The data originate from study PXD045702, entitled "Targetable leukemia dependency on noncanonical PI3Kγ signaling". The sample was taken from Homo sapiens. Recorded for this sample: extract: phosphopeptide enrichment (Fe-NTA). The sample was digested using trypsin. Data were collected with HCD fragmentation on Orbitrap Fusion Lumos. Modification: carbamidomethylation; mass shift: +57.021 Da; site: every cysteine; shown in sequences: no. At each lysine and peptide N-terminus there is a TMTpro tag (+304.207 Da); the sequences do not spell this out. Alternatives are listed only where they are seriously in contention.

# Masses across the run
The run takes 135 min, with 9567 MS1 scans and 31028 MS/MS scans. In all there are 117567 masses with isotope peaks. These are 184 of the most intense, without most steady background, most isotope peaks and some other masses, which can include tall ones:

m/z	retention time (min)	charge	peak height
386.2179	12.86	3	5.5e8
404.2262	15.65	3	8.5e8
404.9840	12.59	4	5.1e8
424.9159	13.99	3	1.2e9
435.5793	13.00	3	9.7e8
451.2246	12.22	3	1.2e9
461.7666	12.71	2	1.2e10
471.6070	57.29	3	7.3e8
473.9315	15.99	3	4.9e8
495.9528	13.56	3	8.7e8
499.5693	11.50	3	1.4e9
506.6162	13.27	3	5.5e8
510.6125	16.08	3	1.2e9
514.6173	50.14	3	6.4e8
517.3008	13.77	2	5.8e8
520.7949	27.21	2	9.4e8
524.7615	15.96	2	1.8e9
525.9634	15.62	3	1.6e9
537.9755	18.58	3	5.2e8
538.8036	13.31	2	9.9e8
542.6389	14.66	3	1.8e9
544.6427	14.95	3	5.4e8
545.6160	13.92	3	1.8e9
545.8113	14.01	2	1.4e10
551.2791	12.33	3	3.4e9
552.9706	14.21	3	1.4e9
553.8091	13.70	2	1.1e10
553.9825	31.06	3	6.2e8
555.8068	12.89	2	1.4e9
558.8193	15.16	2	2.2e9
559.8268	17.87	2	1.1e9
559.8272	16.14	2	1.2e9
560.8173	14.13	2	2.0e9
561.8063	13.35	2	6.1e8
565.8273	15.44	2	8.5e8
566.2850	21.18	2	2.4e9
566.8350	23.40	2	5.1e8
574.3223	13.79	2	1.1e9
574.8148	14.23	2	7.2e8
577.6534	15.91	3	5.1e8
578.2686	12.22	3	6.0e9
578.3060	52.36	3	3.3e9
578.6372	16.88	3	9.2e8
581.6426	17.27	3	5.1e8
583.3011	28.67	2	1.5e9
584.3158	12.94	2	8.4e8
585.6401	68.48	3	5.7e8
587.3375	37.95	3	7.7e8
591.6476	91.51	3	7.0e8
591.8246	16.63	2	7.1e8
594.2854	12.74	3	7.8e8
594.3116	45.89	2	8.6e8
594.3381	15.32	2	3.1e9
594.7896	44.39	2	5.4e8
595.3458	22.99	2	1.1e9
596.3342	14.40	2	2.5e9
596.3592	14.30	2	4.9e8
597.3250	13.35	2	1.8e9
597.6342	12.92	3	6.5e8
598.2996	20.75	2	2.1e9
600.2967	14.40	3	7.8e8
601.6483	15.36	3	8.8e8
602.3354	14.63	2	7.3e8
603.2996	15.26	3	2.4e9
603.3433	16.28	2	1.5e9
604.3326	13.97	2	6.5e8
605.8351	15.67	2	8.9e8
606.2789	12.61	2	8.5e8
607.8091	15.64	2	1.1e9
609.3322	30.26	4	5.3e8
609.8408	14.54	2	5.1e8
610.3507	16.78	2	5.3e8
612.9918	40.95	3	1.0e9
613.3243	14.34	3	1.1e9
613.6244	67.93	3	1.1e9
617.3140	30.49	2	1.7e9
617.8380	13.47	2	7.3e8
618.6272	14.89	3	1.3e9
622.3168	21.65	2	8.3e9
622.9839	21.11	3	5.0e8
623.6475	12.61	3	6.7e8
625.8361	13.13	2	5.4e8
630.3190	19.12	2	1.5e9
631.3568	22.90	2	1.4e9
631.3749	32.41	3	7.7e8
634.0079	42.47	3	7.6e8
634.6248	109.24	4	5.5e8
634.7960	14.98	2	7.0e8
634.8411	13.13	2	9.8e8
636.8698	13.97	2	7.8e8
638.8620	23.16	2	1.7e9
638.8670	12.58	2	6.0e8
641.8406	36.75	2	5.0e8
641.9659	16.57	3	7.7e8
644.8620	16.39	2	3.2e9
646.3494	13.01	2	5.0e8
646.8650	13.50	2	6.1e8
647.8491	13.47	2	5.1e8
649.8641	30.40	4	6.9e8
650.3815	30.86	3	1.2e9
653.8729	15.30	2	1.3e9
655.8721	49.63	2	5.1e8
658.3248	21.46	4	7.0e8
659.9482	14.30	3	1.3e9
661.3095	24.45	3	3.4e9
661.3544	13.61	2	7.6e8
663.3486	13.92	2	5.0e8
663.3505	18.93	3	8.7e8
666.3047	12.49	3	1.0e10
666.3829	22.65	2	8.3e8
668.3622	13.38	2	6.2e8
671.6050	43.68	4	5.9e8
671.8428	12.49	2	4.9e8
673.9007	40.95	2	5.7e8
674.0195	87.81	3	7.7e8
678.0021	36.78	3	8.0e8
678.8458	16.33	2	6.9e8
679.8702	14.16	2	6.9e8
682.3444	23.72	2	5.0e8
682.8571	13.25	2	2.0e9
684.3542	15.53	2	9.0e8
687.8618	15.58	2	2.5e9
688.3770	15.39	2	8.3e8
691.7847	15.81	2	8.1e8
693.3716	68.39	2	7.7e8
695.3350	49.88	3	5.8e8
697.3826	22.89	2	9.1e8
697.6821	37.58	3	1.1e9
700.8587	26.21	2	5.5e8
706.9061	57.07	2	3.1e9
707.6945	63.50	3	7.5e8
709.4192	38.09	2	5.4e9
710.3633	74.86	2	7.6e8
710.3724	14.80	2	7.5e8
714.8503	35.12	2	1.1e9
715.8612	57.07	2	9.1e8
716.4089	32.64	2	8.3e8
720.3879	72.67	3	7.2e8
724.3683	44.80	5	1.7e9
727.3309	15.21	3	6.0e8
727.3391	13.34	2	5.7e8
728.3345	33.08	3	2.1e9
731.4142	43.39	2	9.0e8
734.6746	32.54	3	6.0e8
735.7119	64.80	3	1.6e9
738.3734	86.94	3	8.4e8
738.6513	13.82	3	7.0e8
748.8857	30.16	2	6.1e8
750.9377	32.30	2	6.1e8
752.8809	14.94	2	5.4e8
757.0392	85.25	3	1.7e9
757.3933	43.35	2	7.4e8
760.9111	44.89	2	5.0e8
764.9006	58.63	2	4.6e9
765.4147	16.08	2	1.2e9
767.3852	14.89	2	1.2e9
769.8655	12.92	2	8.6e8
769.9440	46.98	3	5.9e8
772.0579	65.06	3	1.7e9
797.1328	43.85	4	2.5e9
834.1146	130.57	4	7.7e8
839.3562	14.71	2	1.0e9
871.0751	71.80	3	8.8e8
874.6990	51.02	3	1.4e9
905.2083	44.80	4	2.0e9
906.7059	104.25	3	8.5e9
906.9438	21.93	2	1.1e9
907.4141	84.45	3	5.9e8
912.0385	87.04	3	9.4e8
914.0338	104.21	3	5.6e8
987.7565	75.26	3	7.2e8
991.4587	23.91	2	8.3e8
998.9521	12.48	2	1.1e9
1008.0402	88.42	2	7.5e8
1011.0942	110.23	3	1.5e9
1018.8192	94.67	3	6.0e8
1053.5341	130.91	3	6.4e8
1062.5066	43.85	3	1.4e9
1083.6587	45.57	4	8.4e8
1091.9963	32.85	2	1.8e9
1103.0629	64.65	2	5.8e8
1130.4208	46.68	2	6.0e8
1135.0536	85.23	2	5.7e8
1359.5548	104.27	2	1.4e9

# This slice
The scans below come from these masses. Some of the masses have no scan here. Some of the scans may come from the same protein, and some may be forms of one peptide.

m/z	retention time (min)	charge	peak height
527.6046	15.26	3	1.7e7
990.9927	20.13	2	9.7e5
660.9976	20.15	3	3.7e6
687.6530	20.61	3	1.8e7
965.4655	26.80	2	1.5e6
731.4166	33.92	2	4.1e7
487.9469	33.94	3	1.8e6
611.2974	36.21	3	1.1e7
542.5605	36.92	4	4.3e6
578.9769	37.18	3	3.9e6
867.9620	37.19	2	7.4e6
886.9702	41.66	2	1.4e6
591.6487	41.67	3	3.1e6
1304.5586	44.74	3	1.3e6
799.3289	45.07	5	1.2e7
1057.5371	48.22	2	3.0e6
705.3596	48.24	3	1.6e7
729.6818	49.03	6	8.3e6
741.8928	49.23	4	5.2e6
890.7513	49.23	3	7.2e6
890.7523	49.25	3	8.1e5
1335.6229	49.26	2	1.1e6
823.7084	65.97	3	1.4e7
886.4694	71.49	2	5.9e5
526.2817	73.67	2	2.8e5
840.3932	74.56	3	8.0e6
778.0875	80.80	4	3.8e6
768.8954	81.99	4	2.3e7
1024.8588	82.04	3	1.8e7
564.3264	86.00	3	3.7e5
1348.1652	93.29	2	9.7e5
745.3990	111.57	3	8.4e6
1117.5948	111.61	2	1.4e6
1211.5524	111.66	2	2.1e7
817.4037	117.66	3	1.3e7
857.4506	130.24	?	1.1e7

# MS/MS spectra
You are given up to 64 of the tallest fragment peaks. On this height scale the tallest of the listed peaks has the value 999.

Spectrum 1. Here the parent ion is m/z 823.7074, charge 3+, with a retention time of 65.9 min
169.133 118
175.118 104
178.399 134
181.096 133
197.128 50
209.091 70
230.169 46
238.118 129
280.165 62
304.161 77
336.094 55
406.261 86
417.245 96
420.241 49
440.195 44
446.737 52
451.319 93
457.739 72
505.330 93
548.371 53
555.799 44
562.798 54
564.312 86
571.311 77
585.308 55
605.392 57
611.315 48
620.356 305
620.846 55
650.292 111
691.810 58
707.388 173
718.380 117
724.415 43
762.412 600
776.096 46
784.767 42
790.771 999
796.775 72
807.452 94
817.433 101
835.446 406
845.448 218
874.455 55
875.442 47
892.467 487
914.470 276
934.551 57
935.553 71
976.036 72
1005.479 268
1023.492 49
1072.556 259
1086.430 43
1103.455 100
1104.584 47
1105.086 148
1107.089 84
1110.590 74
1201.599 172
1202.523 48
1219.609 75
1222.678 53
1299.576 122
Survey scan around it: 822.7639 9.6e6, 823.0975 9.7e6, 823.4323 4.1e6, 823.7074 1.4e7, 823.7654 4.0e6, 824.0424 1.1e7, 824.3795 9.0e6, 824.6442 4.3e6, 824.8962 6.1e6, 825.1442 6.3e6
Possible peptides:
#1 TVDSQGPT(ph)PVCT(ph)PTFLER: secure
Peak assignments: y(6) 762.412, b(6) 892.467, b(5) 835.446, b(3) 620.356, y(8)-H3PO4 1005.479, b(8)-H3PO4 1072.556, y(7)-H3PO4 845.448, b(4) 707.388, y(10)-H3PO4 1201.599, y(10) 1299.576, int(PV-CO) 169.133, y(10) 2+ 650.292, y(1) 175.118, b(5)-H2O 817.433, y(8) 1103.455, y(3) 417.245, a(5) 807.452, b(2) 505.330, b(1) 406.261, y(4) 564.312, y(2) 304.161, y(11)-H3PO4 2+ 691.810, int(GPT(ph)) 336.094, b(6)-H2O 874.455, int(PV) 197.128, y(9) 1202.523, b(6)-NH3 875.442, y(8)-NH3 1086.430

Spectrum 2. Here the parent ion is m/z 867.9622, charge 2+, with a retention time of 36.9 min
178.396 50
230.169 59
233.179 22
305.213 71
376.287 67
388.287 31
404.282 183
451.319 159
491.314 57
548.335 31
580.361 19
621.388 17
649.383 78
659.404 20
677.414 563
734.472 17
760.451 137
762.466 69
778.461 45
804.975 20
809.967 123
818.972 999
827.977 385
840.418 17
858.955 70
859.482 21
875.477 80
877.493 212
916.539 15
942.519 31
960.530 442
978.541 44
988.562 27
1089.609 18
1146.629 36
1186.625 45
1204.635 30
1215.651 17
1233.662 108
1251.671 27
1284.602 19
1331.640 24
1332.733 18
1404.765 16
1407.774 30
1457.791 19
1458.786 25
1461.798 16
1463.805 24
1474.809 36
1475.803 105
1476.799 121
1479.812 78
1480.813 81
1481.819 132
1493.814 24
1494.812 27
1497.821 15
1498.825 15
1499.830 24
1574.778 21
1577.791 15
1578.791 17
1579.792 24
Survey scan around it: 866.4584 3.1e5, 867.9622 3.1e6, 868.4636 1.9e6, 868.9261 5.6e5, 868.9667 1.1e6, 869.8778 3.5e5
Possible peptides:
#1 VSGTLDT(ph)PEK: secure
Peak assignments: precursor-H3PO4 2+ 818.972, y(3) 677.414, b(7)-H3PO4 960.530, b(6) 877.493, b(1) 404.282, y(1) 451.319, y(4)-H3PO4 760.451, y(9)-H3PO4 1233.662, y(5)-H3PO4 875.477, b(4) 649.383, whole tag 305.213, precursor-H2O 2+ 858.955, b(5) 762.466, a(1) 376.287, b(2) 491.314, b(9)-H3PO4 1186.625, y(8)-H3PO4 1146.629, b(3) 548.335, y(6)-H3PO4 988.562, y(9) 1331.640, b(6)-H2O 859.482, y(3)-H2O 659.404, y(2) 580.361, b(9) 1284.602, y(7)-H3PO4 1089.609, a(5) 734.472, y(4)-H2O 840.418, a(4) 621.388

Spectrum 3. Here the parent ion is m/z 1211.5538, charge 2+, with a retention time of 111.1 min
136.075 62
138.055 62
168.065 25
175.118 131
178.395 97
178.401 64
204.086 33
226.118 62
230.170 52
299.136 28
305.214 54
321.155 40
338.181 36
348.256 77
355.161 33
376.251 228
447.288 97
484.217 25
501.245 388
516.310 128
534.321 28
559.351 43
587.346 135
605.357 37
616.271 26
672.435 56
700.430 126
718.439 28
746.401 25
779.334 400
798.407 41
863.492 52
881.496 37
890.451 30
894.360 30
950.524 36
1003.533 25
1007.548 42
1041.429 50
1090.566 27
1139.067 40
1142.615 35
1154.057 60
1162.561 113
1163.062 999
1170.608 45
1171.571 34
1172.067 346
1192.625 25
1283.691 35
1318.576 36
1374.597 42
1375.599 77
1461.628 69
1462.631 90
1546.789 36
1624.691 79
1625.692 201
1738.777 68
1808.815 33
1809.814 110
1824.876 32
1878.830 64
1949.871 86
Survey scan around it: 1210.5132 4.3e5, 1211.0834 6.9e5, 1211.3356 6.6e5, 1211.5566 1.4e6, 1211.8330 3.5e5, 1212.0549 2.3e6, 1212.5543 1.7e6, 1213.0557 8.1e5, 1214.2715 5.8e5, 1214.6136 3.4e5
Possible peptides:
#1 AAS(ph)AIYSGYIFDYDYYR: secure
Peak assignments: y(5) 779.334, y(3) 501.245, b(1) 376.251, b(4)-H3PO4 587.346, y(1) 175.118, b(3)-H3PO4 516.310, b(5)-H3PO4 700.430, precursor-H3PO4 2+ 1162.561, b(2) 447.288, y(11) isotope 1462.631, y(12) 1624.691, a(1) 348.256, y(11) 1461.628, immonium Y 136.075, whole tag 305.214, b(6)-H3PO4 863.492, y(7) 1041.429, b(9)-H3PO4 1170.608, b(8)-H3PO4 1007.548, y(10) 1374.597, b(5) 798.407, y(2)-NH3 321.155, y(2) 338.181, b(7)-H3PO4 950.524, b(10)-H3PO4 1283.691, y(14) 1808.815, y(6) 894.360, y(4) 616.271, y(3)-NH3 484.217

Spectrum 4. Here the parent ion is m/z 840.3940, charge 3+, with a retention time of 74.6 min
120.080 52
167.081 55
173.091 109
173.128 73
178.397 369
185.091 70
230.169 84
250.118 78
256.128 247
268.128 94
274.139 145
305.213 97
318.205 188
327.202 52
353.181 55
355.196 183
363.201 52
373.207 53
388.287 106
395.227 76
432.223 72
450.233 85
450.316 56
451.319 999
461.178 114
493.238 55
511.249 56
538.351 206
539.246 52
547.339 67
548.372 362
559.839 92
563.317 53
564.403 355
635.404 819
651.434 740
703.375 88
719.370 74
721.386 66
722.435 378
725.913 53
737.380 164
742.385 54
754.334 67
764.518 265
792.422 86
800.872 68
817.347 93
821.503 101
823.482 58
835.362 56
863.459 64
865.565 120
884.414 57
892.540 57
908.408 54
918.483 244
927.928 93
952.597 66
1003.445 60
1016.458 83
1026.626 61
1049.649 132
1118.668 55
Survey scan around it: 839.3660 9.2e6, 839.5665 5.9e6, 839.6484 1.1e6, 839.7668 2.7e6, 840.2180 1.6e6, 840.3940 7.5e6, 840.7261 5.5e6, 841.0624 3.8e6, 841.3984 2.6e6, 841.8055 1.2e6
Possible peptides: unassigned

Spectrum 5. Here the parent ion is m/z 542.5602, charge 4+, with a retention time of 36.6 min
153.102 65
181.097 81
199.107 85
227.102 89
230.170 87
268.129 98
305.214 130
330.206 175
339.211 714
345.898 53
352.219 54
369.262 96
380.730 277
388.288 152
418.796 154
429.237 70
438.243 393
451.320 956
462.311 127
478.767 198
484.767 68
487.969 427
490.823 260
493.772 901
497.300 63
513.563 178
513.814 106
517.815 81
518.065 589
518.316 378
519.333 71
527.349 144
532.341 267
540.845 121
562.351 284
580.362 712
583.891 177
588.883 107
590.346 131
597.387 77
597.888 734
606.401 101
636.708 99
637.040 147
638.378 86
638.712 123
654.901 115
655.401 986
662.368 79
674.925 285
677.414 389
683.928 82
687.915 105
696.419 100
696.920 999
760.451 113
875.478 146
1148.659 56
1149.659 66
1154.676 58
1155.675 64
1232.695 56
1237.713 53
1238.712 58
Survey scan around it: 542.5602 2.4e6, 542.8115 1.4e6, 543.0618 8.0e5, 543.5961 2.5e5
Compared with scan 2, the neutral mass is about 432.30 Da heavier. Recurring here: that scan's y(1), y(2) and y(3).
Possible peptides:
#1 KVSGTLDT(ph)PEK: secure
Peak assignments: b(8)-H3PO4 2+ 696.920, b(7) 2+ 655.401, y(1) 451.320, b(6) 2+ 597.888, y(3) 2+ 339.211, y(2) 580.362, precursor-H3PO4 4+ 518.065, y(5)-H3PO4 2+ 438.243, y(3) 677.414, precursor-H3PO4 4+ isotope 518.316, y(2)-H2O 562.351, y(4)-H3PO4 2+ 380.730, b(5)-H2O 2+ 532.341, b(4) 2+ 490.823, y(3)-H2O 2+ 330.206, b(2) 2+ 418.796, y(5)-H3PO4 875.478, whole tag 305.214, b(3) 2+ 462.311, y(4)-H3PO4 760.451, b(6)-H2O 2+ 588.883, b(1) 2+ 369.262, int(PE) 227.102, int(PE-CO) 199.107

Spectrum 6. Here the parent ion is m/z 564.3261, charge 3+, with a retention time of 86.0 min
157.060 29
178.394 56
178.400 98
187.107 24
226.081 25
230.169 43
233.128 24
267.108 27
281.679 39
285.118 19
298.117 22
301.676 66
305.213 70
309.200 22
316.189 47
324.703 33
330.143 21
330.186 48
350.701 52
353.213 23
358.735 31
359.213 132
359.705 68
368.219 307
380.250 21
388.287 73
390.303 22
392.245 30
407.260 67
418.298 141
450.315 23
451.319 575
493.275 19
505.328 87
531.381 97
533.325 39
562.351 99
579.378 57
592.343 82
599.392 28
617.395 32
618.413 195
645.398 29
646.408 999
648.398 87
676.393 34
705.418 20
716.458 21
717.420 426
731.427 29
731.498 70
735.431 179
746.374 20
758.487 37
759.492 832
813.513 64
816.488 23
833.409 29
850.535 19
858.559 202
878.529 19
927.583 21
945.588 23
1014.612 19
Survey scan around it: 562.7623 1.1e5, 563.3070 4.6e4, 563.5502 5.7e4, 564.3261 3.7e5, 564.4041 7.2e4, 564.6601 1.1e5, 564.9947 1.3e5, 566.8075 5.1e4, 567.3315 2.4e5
Possible peptides:
#1 LIDIVSS(ph)QK: secure
Peak assignments: b(3) 646.408, b(4) 759.492, y(1) 451.319, y(4)-H3PO4 2+ 368.219, b(5) 858.559, a(3) 618.413, y(4)-H3PO4 735.431, b(1) 418.298, y(2)-NH3 562.351, b(2) 531.381, y(3)-H3PO4 648.398, a(4) 731.498, whole tag 305.213, y(2) 579.378, y(2)-NH3 2+ 281.679, y(3)-H3PO4 2+ 324.703, y(4) 833.409, int(VS) 187.107, b(6) 945.588, a(1) 390.303, b(6)-H2O 927.583, y(3) 746.374, b(7)-H3PO4 1014.612

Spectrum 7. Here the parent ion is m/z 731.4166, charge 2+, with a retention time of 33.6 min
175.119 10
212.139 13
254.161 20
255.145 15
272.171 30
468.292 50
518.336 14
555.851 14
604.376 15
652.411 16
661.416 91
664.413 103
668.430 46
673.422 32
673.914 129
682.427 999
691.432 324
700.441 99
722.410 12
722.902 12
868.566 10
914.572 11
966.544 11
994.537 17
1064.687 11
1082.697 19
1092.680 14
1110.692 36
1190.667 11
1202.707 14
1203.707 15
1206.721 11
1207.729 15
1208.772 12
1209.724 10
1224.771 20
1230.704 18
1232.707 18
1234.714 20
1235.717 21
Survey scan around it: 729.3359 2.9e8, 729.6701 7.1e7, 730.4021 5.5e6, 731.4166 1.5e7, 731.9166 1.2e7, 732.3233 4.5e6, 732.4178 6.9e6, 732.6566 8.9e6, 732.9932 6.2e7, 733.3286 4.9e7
Possible peptides:
#1 GRLS(ph)PVPVPR: secure
Peak assignments: precursor-H3PO4 2+ 682.427, y(6) 664.413, b(4)-H3PO4 700.441, y(4) 468.292, y(2) 272.171, y(2)-H2O 254.161, b(6) 994.537, y(2)-NH3 255.145, b(8)-H3PO4 1092.680, b(2) 518.336, precursor-NH3 2+ 722.902, precursor-H2O 2+ 722.410, b(8) 1190.667, a(6) 966.544, y(1) 175.119

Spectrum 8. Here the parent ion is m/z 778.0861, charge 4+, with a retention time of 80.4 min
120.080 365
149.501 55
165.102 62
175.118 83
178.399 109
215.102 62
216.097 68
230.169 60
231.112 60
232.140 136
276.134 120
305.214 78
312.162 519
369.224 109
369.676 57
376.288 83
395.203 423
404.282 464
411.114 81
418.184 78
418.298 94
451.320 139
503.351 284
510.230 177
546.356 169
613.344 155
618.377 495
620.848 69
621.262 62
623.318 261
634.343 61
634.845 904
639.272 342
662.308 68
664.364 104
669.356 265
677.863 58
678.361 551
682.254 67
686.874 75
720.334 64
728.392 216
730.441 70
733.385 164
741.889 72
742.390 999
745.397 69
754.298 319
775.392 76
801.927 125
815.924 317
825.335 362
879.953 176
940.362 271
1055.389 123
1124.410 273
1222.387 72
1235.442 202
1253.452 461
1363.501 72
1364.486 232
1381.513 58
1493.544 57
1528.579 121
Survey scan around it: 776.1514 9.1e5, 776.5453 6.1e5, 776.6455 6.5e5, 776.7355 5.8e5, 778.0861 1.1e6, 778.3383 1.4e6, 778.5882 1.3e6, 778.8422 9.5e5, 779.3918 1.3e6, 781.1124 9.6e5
Possible peptides: unidentified

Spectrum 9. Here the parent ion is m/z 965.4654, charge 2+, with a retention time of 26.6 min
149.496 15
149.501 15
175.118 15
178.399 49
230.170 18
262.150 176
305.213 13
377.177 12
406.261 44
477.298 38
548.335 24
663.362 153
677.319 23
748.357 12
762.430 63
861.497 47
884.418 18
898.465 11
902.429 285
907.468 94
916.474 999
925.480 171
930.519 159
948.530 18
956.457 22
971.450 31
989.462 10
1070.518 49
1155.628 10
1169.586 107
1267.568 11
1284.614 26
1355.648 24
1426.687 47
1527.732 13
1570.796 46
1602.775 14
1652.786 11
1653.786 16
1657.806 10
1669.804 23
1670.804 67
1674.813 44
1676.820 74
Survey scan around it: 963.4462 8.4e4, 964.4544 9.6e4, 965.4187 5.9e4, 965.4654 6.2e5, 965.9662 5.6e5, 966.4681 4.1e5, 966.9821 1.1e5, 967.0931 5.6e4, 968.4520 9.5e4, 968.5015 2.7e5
Possible peptides:
#1 TAADVVS(ph)PGANSVDSR: secure
Peak assignments: precursor-H3PO4 2+ 916.474, y(9) 902.429, y(2) 262.150, b(7)-H3PO4 930.519, b(4) 663.362, y(12)-H3PO4 1169.586, b(5) 762.430, y(11)-H3PO4 1070.518, y(15)-H3PO4 1426.687, b(6) 861.497, b(14)-H3PO4 1570.796, b(1) 406.261, b(2) 477.298, y(10)-H3PO4 971.450, y(13)-H3PO4 1284.614, y(14)-H3PO4 1355.648, b(3) 548.335, y(6) 677.319, precursor-H2O 2+ 956.457, y(9)-H2O 884.418, y(1) 175.118, whole tag 305.213, y(3) 377.177, y(7) 748.357, y(12) 1267.568, b(10)-H3PO4 1155.628

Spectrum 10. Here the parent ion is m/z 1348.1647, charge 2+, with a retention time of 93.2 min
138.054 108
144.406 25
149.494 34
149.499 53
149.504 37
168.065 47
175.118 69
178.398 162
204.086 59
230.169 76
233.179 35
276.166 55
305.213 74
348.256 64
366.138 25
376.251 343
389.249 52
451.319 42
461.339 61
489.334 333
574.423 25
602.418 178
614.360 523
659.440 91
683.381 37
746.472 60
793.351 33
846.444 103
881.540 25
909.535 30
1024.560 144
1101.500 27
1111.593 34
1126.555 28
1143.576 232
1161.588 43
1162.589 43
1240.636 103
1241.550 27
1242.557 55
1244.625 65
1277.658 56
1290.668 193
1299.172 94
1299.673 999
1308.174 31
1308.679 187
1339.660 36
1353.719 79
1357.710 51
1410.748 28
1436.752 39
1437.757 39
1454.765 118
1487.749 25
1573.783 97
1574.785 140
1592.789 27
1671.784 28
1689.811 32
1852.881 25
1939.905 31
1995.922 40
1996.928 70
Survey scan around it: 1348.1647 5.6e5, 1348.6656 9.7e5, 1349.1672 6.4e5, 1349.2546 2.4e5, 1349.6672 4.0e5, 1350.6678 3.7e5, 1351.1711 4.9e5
Possible peptides:
#1 AILGSYDSELTPAEYS(ph)PQLTR: secure
Peak assignments: y(5) 614.360, b(1) 376.251, b(2) 489.334, y(10)-H3PO4 1143.576, b(3) 602.418, b(7) 1024.560, y(14)-H3PO4 isotope 1574.785, b(11) 1454.765, y(7)-H3PO4 846.444, b(9) 1240.636, y(14)-H3PO4 1573.783, precursor-H3PO4 2+ 1299.172, b(4) 659.440, b(10) 1353.719, whole tag 305.213, y(18)-H3PO4 isotope 1996.928, y(1) 175.118, y(11)-H3PO4 1244.625, a(1) 348.256, a(2) 461.339, b(5) 746.472, y(2) 276.166, y(3) 389.249, y(12)-H3PO4 1357.710, y(18)-H3PO4 1995.922, b(11)-H2O isotope 1437.757, b(11)-H2O 1436.752, y(6)-H3PO4 683.381, b(8) 1111.593, b(6) 909.535, y(10) 1241.550, a(3) 574.423, a(6) 881.540

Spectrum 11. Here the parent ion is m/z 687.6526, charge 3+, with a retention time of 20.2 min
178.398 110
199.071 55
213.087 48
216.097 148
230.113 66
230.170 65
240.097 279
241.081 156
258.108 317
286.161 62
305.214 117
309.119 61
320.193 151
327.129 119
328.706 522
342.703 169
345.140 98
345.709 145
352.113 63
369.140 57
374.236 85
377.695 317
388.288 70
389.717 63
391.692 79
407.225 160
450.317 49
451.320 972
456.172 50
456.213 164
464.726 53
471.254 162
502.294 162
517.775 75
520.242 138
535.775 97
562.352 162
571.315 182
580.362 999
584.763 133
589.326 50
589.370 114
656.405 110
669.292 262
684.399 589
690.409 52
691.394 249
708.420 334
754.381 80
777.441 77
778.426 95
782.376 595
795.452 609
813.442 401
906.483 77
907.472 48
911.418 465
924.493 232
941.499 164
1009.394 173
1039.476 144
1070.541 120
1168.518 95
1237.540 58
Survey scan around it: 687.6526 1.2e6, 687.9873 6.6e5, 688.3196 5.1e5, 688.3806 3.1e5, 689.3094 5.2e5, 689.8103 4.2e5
Possible peptides:
#1 S(ph)QS(ph)IEQESQEK: secure
Peak assignments: y(2) 580.362, y(1) 451.320, y(4) 795.452, b(4)-H3PO4 782.376, b(5)-H3PO4 911.418, y(3) 708.420, int(EQ) 258.108, int(EQ-H2O) 240.097, b(3)-H3PO4 669.292, y(3)-NH3 691.394, y(5) 924.493, b(5) 1009.394, b(2)-H3PO4 502.294, y(2)-H2O 562.352, int(SQ) 216.097, y(3)-H2O 2+ 345.709, b(6)-H3PO4 1039.476, int(QES-H2O) 327.129, whole tag 305.214, int(QES) 345.140, b(7)-H3PO4 1168.518, y(4)-NH3 778.426, y(5)-H2O 906.483, y(4)-H2O 777.441, y(6)-H2O 2+ 517.775, int(EQ-CO) 230.113, y(4)-NH3 2+ 389.717, y(3)-H2O 690.409, y(5)-NH3 907.472

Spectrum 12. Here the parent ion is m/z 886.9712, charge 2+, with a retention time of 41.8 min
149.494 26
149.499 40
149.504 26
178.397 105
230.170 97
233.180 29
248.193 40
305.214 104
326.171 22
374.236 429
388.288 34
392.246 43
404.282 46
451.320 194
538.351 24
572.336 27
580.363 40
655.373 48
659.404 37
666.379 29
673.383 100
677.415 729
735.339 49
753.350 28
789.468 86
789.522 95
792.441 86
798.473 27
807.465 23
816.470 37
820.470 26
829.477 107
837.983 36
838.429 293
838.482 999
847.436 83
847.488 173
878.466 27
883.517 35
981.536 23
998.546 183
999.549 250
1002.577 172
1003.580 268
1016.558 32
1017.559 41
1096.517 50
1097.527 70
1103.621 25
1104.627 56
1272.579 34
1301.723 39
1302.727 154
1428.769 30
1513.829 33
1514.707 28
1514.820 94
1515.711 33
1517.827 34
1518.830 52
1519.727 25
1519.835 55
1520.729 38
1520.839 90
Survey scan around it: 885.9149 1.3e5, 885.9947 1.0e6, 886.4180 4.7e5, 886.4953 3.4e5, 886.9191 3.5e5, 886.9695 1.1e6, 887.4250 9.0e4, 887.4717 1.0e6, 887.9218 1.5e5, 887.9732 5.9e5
Possible peptides:
#1 S(ph)PTTPIDPEK: probable
Peak assignments: y(3) 677.415, y(1) 451.320, b(7)-H3PO4 998.546, y(6) 1002.577, whole tag 305.214, b(4)-H3PO4 673.383, y(4) 792.441, b(7) 1096.517, y(2) 580.363, y(9) 1301.723, y(3)-H2O 659.404, precursor-H3PO4 2+ 837.983, b(6)-H3PO4 883.517, b(4)-H2O 753.350, b(3)-H3PO4 572.336, y(7) 1103.621, int(PID) 326.171

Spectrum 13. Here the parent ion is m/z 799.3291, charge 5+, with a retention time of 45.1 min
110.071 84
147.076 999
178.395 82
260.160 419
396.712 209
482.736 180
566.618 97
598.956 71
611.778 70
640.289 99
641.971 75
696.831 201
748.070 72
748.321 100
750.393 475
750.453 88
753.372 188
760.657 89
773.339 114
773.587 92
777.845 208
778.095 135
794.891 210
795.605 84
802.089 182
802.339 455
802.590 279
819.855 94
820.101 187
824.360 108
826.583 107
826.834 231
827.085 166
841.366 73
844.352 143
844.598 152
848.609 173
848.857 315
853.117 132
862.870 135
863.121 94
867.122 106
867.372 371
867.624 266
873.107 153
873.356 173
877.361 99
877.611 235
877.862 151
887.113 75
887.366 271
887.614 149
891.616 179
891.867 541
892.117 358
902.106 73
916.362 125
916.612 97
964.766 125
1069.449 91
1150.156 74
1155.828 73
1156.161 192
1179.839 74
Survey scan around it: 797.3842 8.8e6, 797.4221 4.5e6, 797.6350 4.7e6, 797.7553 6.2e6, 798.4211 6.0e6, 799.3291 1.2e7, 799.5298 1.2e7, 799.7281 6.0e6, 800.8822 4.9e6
Possible peptides:
#1 TRDDGDEEGLLT(ph)HSEEELEHS(ph)QDTDADDGALQ with an M+1 precursor: outside chance
#2 TRDDGDEEGLLT(ph)HS(ph)EEELEHSQDTDADDGALQ with an M+1 precursor: outside chance
#3 TRDDGDEEGLLT(ph)HSEEELEHSQDT(ph)DADDGALQ with an M+1 precursor: outside chance
#4 TRDDGDEEGLLTHS(ph)EEELEHS(ph)QDTDADDGALQ with an M+1 precursor: outside chance
These differ only in where the modification sits.
Peak assignments, taking the likeliest candidate: y(1) 147.076, y(2) 260.160, y(9)-H2O 887.366, b(12)-H3PO4 2+ 794.891, b(4) 2+ 396.712, b(10) 2+ 696.831, b(11) 2+ 753.372, b(6) 2+ 482.736, b(9) 2+ 640.289, immonium H 110.071, b(8) 2+ 611.778

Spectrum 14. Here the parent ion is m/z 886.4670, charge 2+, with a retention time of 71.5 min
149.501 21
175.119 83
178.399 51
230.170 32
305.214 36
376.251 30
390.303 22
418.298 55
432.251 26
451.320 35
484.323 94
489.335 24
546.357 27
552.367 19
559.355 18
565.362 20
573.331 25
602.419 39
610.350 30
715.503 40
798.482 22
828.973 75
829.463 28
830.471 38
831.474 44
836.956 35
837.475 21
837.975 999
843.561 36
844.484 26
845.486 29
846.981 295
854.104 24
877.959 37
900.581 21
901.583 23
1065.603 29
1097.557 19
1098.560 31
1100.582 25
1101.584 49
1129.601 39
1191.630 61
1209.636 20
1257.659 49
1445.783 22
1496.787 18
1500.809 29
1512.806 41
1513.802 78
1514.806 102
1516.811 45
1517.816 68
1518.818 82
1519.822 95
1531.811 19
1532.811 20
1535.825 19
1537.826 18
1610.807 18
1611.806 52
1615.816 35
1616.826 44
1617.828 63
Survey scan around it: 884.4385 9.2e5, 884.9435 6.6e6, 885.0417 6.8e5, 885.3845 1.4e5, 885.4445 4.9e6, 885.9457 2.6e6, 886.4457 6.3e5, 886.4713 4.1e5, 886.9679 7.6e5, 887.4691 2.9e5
Possible peptides:
#1 LQGS(ph)ATAAEASLLR: favoured
#2 LQGSAT(ph)AAEASLLR: outside chance
These differ only in where the modification sits.
Peak assignments, taking the likeliest candidate: y(1) 175.119, b(1) 418.298, y(8) 830.471, precursor-NH3 2+ 877.959, whole tag 305.214, b(2) 546.357, b(6)-H3PO4 844.484, a(1) 390.303, precursor-H3PO4 2+ 837.475, y(5) 559.355

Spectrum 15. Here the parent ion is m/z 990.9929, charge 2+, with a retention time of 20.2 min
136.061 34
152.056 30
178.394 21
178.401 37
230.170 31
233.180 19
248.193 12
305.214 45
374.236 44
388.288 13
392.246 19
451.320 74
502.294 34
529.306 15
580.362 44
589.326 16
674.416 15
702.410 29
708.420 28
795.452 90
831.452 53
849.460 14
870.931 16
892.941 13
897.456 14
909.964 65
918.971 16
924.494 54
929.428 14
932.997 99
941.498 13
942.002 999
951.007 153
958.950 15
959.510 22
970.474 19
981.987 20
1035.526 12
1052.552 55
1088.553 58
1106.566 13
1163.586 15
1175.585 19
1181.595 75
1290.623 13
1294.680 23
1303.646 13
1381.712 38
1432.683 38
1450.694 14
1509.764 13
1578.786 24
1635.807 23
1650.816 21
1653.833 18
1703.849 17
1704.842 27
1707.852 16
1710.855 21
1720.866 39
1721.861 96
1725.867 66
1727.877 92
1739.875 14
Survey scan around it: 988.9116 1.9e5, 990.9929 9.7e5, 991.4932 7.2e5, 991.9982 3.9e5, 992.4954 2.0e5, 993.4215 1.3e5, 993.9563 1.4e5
Compared with scan 11, the neutral mass is about 79.96 Da lighter. Recurring here: that scan's y(1), y(2), y(3), y(4) and y(5). Shifted by that mass: that scan's b(5) to 929.428.
Possible peptides:
#1 S(ph)QSIEQESQEK: probable
#2 SQS(ph)IEQESQEK: outside chance
These differ only in where the modification sits.
Peak assignments, taking the likeliest candidate: precursor-H3PO4 2+ 942.002, y(4) 795.452, y(7) 1181.595, y(1) 451.320, b(7)-H3PO4 1088.553, y(6) 1052.552, y(5) 924.494, b(5)-H3PO4 831.452, whole tag 305.214, y(2) 580.362, y(9) 1381.712, b(10)-H3PO4 1432.683, b(2)-H3PO4 502.294, b(4)-H3PO4 702.410, y(3) 708.420, y(8) 1294.680, b(6)-H3PO4 959.510, precursor-H2O 2+ 981.987, b(8)-H3PO4 1175.585, b(3)-H3PO4 589.326, y(7)-H2O 1163.586, b(5) 929.428, b(9)-H3PO4 1303.646, y(10) 1509.764, y(6)-NH3 1035.526

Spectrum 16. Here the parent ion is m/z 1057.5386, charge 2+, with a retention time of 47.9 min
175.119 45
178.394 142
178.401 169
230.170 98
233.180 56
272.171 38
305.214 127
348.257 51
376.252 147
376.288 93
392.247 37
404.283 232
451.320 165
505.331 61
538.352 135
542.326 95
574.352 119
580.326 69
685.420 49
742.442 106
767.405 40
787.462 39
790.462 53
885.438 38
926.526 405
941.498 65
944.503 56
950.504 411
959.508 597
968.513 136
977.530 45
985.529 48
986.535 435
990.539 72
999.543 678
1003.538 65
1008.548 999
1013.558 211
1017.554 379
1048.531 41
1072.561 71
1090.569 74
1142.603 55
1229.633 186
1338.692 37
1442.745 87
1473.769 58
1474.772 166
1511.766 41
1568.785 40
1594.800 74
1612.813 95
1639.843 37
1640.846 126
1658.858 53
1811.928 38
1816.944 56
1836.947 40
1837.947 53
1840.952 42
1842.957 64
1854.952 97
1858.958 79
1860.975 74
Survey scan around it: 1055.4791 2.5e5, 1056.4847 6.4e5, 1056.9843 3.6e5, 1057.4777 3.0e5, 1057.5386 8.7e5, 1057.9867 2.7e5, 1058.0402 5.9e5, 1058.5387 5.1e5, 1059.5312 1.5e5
Possible peptides:
#1 VTS(ph)GGVSESPSGFSK: secure
Peak assignments: precursor-H3PO4 2+ 1008.548, y(6) 926.526, b(1) 404.283, y(7) 1013.558, y(9) 1229.633, y(1) 451.320, y(2) 538.352, whole tag 305.214, b(3)-H3PO4 574.352, y(4) 742.442, y(14)-H3PO4 1612.813, a(1) 376.288, y(12) 1442.745, b(9)-H3PO4 1090.569, b(8)-H3PO4 1003.538, b(2) 505.331, y(8) 1142.603, y(3) 685.420, precursor-H2O 2+ 1048.531, y(13)-H3PO4 1511.766, b(6)-H3PO4 787.462, b(6) 885.438

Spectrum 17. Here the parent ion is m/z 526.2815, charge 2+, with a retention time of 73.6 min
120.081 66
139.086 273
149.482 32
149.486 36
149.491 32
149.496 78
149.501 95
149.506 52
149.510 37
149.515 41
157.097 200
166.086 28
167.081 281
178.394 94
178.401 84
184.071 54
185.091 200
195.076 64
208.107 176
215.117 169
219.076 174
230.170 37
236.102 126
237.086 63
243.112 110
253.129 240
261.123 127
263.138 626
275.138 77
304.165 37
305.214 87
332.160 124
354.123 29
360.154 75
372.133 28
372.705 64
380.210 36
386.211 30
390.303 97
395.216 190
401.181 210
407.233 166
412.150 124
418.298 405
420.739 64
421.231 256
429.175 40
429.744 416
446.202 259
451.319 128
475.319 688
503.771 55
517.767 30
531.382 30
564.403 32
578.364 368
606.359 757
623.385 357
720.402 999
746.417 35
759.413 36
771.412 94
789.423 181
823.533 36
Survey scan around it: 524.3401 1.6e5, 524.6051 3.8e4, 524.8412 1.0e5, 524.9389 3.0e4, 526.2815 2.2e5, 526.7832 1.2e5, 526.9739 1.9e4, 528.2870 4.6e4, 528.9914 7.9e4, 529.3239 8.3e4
Possible peptides:
#1 LGMNS(-h2o)PF: probable
Peak assignments: b(4) 720.402, b(3) 606.359, b(2) 475.319, y(2) 263.138, b(1) 418.298, a(3) 578.364, int(S(-h2o)P) 167.081, int(S(-h2o)P-CO) 139.086, y(4) 446.202, b(5) 789.423, y(3) 332.160, a(1) 390.303, b(5)-H2O 771.412, whole tag 305.214, immonium F 120.081, int(NS(-h2o)) 184.071, y(4)-NH3 429.175, precursor-NH3 2+ 517.767, int(GMNS(-h2o)) 372.133, y(1) 166.086

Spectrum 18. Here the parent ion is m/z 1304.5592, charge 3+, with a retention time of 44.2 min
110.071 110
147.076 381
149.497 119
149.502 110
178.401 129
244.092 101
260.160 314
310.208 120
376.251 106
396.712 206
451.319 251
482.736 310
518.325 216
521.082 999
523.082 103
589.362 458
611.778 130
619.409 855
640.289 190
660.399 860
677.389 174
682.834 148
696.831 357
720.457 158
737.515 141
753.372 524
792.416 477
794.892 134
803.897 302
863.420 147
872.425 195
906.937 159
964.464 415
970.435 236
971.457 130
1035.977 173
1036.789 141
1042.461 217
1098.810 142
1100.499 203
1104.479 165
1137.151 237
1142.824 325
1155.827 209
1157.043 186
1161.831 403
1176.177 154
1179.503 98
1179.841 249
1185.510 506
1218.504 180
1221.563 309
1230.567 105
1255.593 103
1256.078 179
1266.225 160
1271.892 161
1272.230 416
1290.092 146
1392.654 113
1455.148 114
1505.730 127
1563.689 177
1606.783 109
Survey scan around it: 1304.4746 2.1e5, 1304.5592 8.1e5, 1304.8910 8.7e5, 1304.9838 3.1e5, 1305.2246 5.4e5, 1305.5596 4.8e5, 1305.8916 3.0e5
Possible peptides:
#1 TRDDGDEEGLLTHS(ph)EEELEHSQDTDADDGALQ: secure
Peak assignments: b(11) 2+ 753.372, b(4) 792.416, precursor-H3PO4 3+ isotope 1272.230, b(6) 964.464, y(1) 147.076, b(10) 2+ 696.831, y(2) 260.160, b(6) 2+ 482.736, b(19)-H3PO4 2+ 1221.563, b(12) 2+ 803.897, b(4) 2+ 396.712, b(17)-H3PO4 2+ 1100.499, b(13) 2+ 872.425, b(9) 2+ 640.289, b(18)-H3PO4 2+ 1157.043, b(3) 677.389, b(16)-H3PO4 2+ 1035.977, precursor-H3PO4 3+ 1271.892, b(14)-H3PO4 2+ 906.937, b(13)-H2O 2+ 863.420, b(20)-H3PO4 2+ 1290.092, b(12)-H2O 2+ 794.892, b(15)-H3PO4 2+ 971.457, b(8) 2+ 611.778, b(11) 1505.730, b(23)-H3PO4 2+ 1455.148, b(10) 1392.654, immonium H 110.071, b(12) 1606.783, int(QD) 244.092

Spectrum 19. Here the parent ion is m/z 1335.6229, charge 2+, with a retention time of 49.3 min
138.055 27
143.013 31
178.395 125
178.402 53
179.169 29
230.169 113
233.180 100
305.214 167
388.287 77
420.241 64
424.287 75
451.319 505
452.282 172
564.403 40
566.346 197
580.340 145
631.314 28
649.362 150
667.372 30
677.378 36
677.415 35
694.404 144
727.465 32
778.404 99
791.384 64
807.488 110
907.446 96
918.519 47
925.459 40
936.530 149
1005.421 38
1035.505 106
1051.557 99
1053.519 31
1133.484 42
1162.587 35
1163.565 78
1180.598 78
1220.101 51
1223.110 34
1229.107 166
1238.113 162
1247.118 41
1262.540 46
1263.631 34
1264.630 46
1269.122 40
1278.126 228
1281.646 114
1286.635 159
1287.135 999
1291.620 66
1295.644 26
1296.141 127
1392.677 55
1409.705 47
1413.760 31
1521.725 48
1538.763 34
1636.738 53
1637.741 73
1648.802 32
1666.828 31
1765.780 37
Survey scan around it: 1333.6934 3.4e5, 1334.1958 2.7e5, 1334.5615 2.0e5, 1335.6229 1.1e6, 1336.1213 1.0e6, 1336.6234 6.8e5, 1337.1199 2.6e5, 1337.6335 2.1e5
Possible peptides:
#1 FQS(ph)EEQQQTEDELQDK: secure
Peak assignments: y(1) 451.319, y(2) 566.346, b(1) 452.282, whole tag 305.214, precursor-H3PO4 2+ 1286.635, b(3)-H3PO4 649.362, y(5) 936.530, b(2) 580.340, y(3) 694.404, y(8) 1281.646, y(4) 807.488, b(6)-H3PO4 1035.505, y(6) 1051.557, b(4)-H3PO4 778.404, b(5)-H3PO4 907.446, b(7)-H3PO4 1163.565, y(7) 1180.598, a(1) 424.287, b(11)-H3PO4 isotope 1637.741, b(8)-H3PO4 1291.620, b(9)-H3PO4 1392.677, b(11)-H3PO4 1636.738, y(9) 1409.705, y(5)-H2O 918.519, y(8)-NH3 1264.630, b(6) 1133.484, b(5) 1005.421, b(12)-H3PO4 1765.780, y(3)-NH3 677.378, y(7)-H2O 1162.587, y(8)-H2O 1263.631, y(11)-NH3 1648.802

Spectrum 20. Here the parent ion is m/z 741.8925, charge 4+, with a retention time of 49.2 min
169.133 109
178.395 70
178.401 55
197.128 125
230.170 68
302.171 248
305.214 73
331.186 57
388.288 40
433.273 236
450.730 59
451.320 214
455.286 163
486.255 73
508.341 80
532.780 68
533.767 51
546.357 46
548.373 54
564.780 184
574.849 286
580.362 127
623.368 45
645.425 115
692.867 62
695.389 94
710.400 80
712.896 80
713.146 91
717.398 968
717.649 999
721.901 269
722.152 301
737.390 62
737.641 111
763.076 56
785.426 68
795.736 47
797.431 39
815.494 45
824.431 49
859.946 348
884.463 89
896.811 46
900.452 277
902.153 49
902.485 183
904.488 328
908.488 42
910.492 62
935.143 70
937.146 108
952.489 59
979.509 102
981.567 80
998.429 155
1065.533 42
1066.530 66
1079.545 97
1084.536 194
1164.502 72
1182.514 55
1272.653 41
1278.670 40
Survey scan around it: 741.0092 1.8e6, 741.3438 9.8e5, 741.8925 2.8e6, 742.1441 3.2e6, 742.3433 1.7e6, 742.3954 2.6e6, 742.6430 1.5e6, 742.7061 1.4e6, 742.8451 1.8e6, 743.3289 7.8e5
Possible peptides:
#1 KGDGIS(ph)PLREEAAGAEDEK: secure
Peak assignments: precursor-H3PO4 4+ isotope 717.649, precursor-H3PO4 4+ 717.398, y(13) 2+ 859.946, b(6)-H3PO4 2+ 574.849, y(1) 451.320, b(3) 2+ 455.286, y(2) 580.362, precursor-NH3 4+ 737.641, y(16)-H3PO4 2+ 979.509, y(3) 695.389, whole tag 305.214, precursor-H2O 4+ 737.390, y(6) 952.489, y(4) 824.431, b(17) 3+ 795.736, y(18)-H3PO4 2+ 1065.533

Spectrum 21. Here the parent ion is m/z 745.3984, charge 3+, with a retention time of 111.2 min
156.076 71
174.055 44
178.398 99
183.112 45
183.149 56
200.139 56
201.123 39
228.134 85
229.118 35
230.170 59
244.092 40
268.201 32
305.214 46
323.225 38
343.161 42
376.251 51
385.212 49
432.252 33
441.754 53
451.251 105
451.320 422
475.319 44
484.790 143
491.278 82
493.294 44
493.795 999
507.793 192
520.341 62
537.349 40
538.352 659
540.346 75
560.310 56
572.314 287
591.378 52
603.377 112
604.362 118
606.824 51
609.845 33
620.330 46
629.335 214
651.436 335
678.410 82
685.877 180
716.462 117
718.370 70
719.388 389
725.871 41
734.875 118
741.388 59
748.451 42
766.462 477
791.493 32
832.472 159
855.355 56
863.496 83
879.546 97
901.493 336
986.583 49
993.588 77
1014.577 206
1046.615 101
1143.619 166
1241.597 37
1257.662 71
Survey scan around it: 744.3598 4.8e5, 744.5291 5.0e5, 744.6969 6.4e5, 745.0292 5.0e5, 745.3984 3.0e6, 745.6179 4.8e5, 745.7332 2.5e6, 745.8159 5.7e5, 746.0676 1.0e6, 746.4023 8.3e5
Possible peptides:
#1 GELDLS(ph)LENLDLSK: secure
Peak assignments: y(2) 538.352, y(4) 766.462, y(1) 451.320, b(4) 719.388, b(6)-H3PO4 901.493, y(3) 651.436, b(7)-H3PO4 1014.577, b(8)-H3PO4 1143.619, b(5) 832.472, b(3) 604.362, y(5) 879.546, int(NL) 228.134, b(2) 491.278, y(6) 993.588, b(9)-H3PO4 1257.662, y(2)-H2O 520.341, int(NL-CO) 200.139, whole tag 305.214, int(LS-H2O) 183.112, y(4)-H2O 748.451, int(NLD) 343.161, int(EN) 244.092, int(LS) 201.123, b(8) 1241.597, int(LD) 229.118, y(8)-NH3 2+ 609.845

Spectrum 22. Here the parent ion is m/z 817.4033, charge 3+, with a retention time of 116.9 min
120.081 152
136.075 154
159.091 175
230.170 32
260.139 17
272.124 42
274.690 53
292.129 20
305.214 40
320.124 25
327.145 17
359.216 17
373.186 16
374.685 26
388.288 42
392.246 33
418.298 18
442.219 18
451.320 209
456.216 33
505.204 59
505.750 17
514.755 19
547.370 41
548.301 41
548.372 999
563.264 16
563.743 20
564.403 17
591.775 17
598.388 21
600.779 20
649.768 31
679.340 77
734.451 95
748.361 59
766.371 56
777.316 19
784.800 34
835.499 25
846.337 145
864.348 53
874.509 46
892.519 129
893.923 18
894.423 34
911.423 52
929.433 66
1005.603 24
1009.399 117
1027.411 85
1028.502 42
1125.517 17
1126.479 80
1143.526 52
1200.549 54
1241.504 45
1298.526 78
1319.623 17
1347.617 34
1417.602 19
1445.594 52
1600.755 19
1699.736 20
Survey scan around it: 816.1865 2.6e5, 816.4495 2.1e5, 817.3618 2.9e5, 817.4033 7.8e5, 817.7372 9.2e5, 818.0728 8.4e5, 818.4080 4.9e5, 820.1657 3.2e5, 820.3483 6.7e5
Possible peptides:
#1 SSS(ph)MSYVDGFIGTWPK: uncertain
#2 SS(ph)SMSYVDGFIGTWPK: uncertain
These differ only in where the modification sits.
Peak assignments, taking the likeliest candidate: y(2) 548.372, y(1) 451.320, immonium W 159.091, immonium Y 136.075, immonium F 120.081, b(5)-H2O 846.337, y(5) 892.519, b(6)-H2O 1009.399, y(3) 734.451, b(6) 1027.411, b(7) 1126.479, b(9) 1298.526, b(4)-H3PO4 679.340, b(6)-H3PO4 929.433, b(5)-H3PO4 766.371, b(9)-H3PO4 1200.549, b(5) 864.348, y(2) 2+ 274.690, b(10) 1445.594, b(8)-H3PO4 1143.526, y(5)-H2O 874.509, b(8) 1241.504, int(VDG) 272.124, b(7)-H3PO4 1028.502, b(3)-H3PO4 548.301, whole tag 305.214, b(10)-H3PO4 1347.617, b(1) 392.246, int(DGF) 320.124, y(4) 835.499, y(6) 1005.603, a(10) 1417.602, b(4) 777.316, y(3)-NH3 2+ 359.216

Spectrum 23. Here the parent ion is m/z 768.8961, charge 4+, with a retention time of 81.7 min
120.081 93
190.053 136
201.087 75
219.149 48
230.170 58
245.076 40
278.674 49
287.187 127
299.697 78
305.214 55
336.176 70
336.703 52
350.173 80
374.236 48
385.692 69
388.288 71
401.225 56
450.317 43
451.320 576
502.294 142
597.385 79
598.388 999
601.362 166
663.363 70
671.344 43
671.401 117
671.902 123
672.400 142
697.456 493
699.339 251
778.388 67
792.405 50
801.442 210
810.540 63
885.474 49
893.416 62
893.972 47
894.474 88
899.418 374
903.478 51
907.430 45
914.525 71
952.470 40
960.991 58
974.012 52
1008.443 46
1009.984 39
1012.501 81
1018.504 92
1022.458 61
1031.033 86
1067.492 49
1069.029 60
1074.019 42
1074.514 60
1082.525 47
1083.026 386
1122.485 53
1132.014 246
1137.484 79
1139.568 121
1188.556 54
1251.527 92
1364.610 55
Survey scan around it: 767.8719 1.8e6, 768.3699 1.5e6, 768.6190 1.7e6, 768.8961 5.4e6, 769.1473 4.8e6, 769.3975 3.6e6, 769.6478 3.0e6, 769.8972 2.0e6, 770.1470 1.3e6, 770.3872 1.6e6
Possible peptides:
#1 S(ph)QVAELNDDDKDDEIVFK: secure
Peak assignments: y(2) 598.388, y(1) 451.320, y(3) 697.456, b(14)-H3PO4 2+ 1083.026, b(5) 899.418, b(3) 699.339, b(14) 2+ 1132.014, b(5)-H3PO4 801.442, b(3)-H3PO4 601.362, b(4)-H3PO4 672.400, b(2)-H3PO4 502.294, b(15)-H3PO4 2+ 1139.568, immonium F 120.081, b(13)-H3PO4 2+ 1018.504, y(12) 2+ 1031.033, b(6) 1012.501, y(2) 2+ 299.697, int(AE) 201.087, b(6)-H3PO4 914.525, int(DDK) 663.363, int(DDDK) 778.388, y(4) 810.540, b(12)-H3PO4 2+ 960.991, whole tag 305.214, b(15) 2+ 1188.556, y(11) 2+ 974.012, b(11)-H3PO4 2+ 903.478, int(KDDE) 792.405, b(13) 2+ 1067.492, a(3) 671.344, b(11) 2+ 952.470, int(DE) 245.076, b(12) 2+ 1009.984

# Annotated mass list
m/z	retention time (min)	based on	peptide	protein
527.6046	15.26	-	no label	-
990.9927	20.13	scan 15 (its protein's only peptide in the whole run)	S(ph)QSIEQESQEK (site uncertain)	PRPF38B (rests on one peptide)
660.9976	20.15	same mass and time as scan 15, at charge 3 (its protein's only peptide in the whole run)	S(ph)QSIEQESQEK (site uncertain)	PRPF38B (rests on one peptide)
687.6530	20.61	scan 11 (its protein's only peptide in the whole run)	S(ph)QS(ph)IEQESQEK	PRPF38B (rests on one peptide)
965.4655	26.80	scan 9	TAADVVS(ph)PGANSVDSR	OTUD4
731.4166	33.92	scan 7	GRLS(ph)PVPVPR	RALY
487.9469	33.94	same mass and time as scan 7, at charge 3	GRLS(ph)PVPVPR	RALY
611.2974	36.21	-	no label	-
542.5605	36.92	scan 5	KVSGTLDT(ph)PEK	NIFK
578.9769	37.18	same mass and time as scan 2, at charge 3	VSGTLDT(ph)PEK	NIFK
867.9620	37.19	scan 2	VSGTLDT(ph)PEK	NIFK
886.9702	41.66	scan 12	S(ph)PTTPIDPEK	CAMSAP2
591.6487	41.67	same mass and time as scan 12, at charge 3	S(ph)PTTPIDPEK	CAMSAP2
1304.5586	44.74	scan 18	TRDDGDEEGLLTHS(ph)EEELEHSQDTDADDGALQ	RALY
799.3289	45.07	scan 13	TRDDGDEEGLLT(ph)HSEEELEHS(ph)QDTDADDGALQ with an M+1 precursor (only a guess)	RALY, if the peptide is right
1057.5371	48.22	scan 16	VTS(ph)GGVSESPSGFSK	CHEK1
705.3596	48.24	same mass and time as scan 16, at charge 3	VTS(ph)GGVSESPSGFSK	CHEK1
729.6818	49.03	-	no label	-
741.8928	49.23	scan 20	KGDGIS(ph)PLREEAAGAEDEK	CAMSAP2
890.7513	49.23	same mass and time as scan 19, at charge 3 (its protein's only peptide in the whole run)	FQS(ph)EEQQQTEDELQDK	CSN2 of Bos taurus, a contaminant (rests on one peptide)
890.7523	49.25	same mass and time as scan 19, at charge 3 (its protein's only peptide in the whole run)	FQS(ph)EEQQQTEDELQDK	CSN2 of Bos taurus, a contaminant (rests on one peptide)
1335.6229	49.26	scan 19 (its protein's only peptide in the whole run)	FQS(ph)EEQQQTEDELQDK	CSN2 of Bos taurus, a contaminant (rests on one peptide)
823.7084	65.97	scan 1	TVDSQGPT(ph)PVCT(ph)PTFLER	NIFK
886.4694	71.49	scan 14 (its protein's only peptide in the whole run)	LQGS(ph)ATAAEASLLR (site uncertain)	LIME1 (rests on one peptide)
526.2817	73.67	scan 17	LGMNS(-h2o)PF	TMEM94
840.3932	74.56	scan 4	no label	-
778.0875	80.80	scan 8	no label	-
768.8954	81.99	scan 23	S(ph)QVAELNDDDKDDEIVFK	NIFK
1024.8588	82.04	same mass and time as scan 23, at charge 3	S(ph)QVAELNDDDKDDEIVFK	NIFK
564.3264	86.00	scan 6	LIDIVSS(ph)QK	CHEK1
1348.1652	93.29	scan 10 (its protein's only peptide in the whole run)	AILGSYDSELTPAEYS(ph)PQLTR	MAD1L1 (rests on one peptide)
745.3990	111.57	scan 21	GELDLS(ph)LENLDLSK	OTUD4
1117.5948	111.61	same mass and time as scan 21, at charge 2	GELDLS(ph)LENLDLSK	OTUD4
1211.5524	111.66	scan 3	AAS(ph)AIYSGYIFDYDYYR	RALY
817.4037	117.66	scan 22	SSS(ph)MSYVDGFIGTWPK (site uncertain)	CAMSAP2
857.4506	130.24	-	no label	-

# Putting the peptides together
- Scans 1, 2, 5 and 23: 4 peptides of MKI67 FHA domain-interacting nucleolar phosphoprotein (NIFK, Q9BYG3). These scans cover residues 216-244 and 247-264 of its 293 residues.
- Scans 3, 7 and 18: 3 peptides of RNA-binding protein Raly (RALY, Q9UKM9). These scans cover residues 104-120, 132-141 and 275-306 of its 306 residues. Scan 13 may belong here too.
- Scans 6 and 16: 2 peptides of Serine/threonine-protein kinase Chk1 (CHEK1, O14757). These scans cover residues 278-292 and 462-470 of its 476 residues.
- Scans 9 and 21: 2 peptides of OTU domain-containing protein 4 (OTUD4, Q01804). These scans cover residues 888-901 and 1000-1015 of its 1114 residues.
- Scans 12, 20 and 22: 3 peptides of Calmodulin-regulated spectrin-associated protein 2 (CAMSAP2, Q08AD1). These scans cover residues 414-429, 805-823 and 862-871 of its 1489 residues.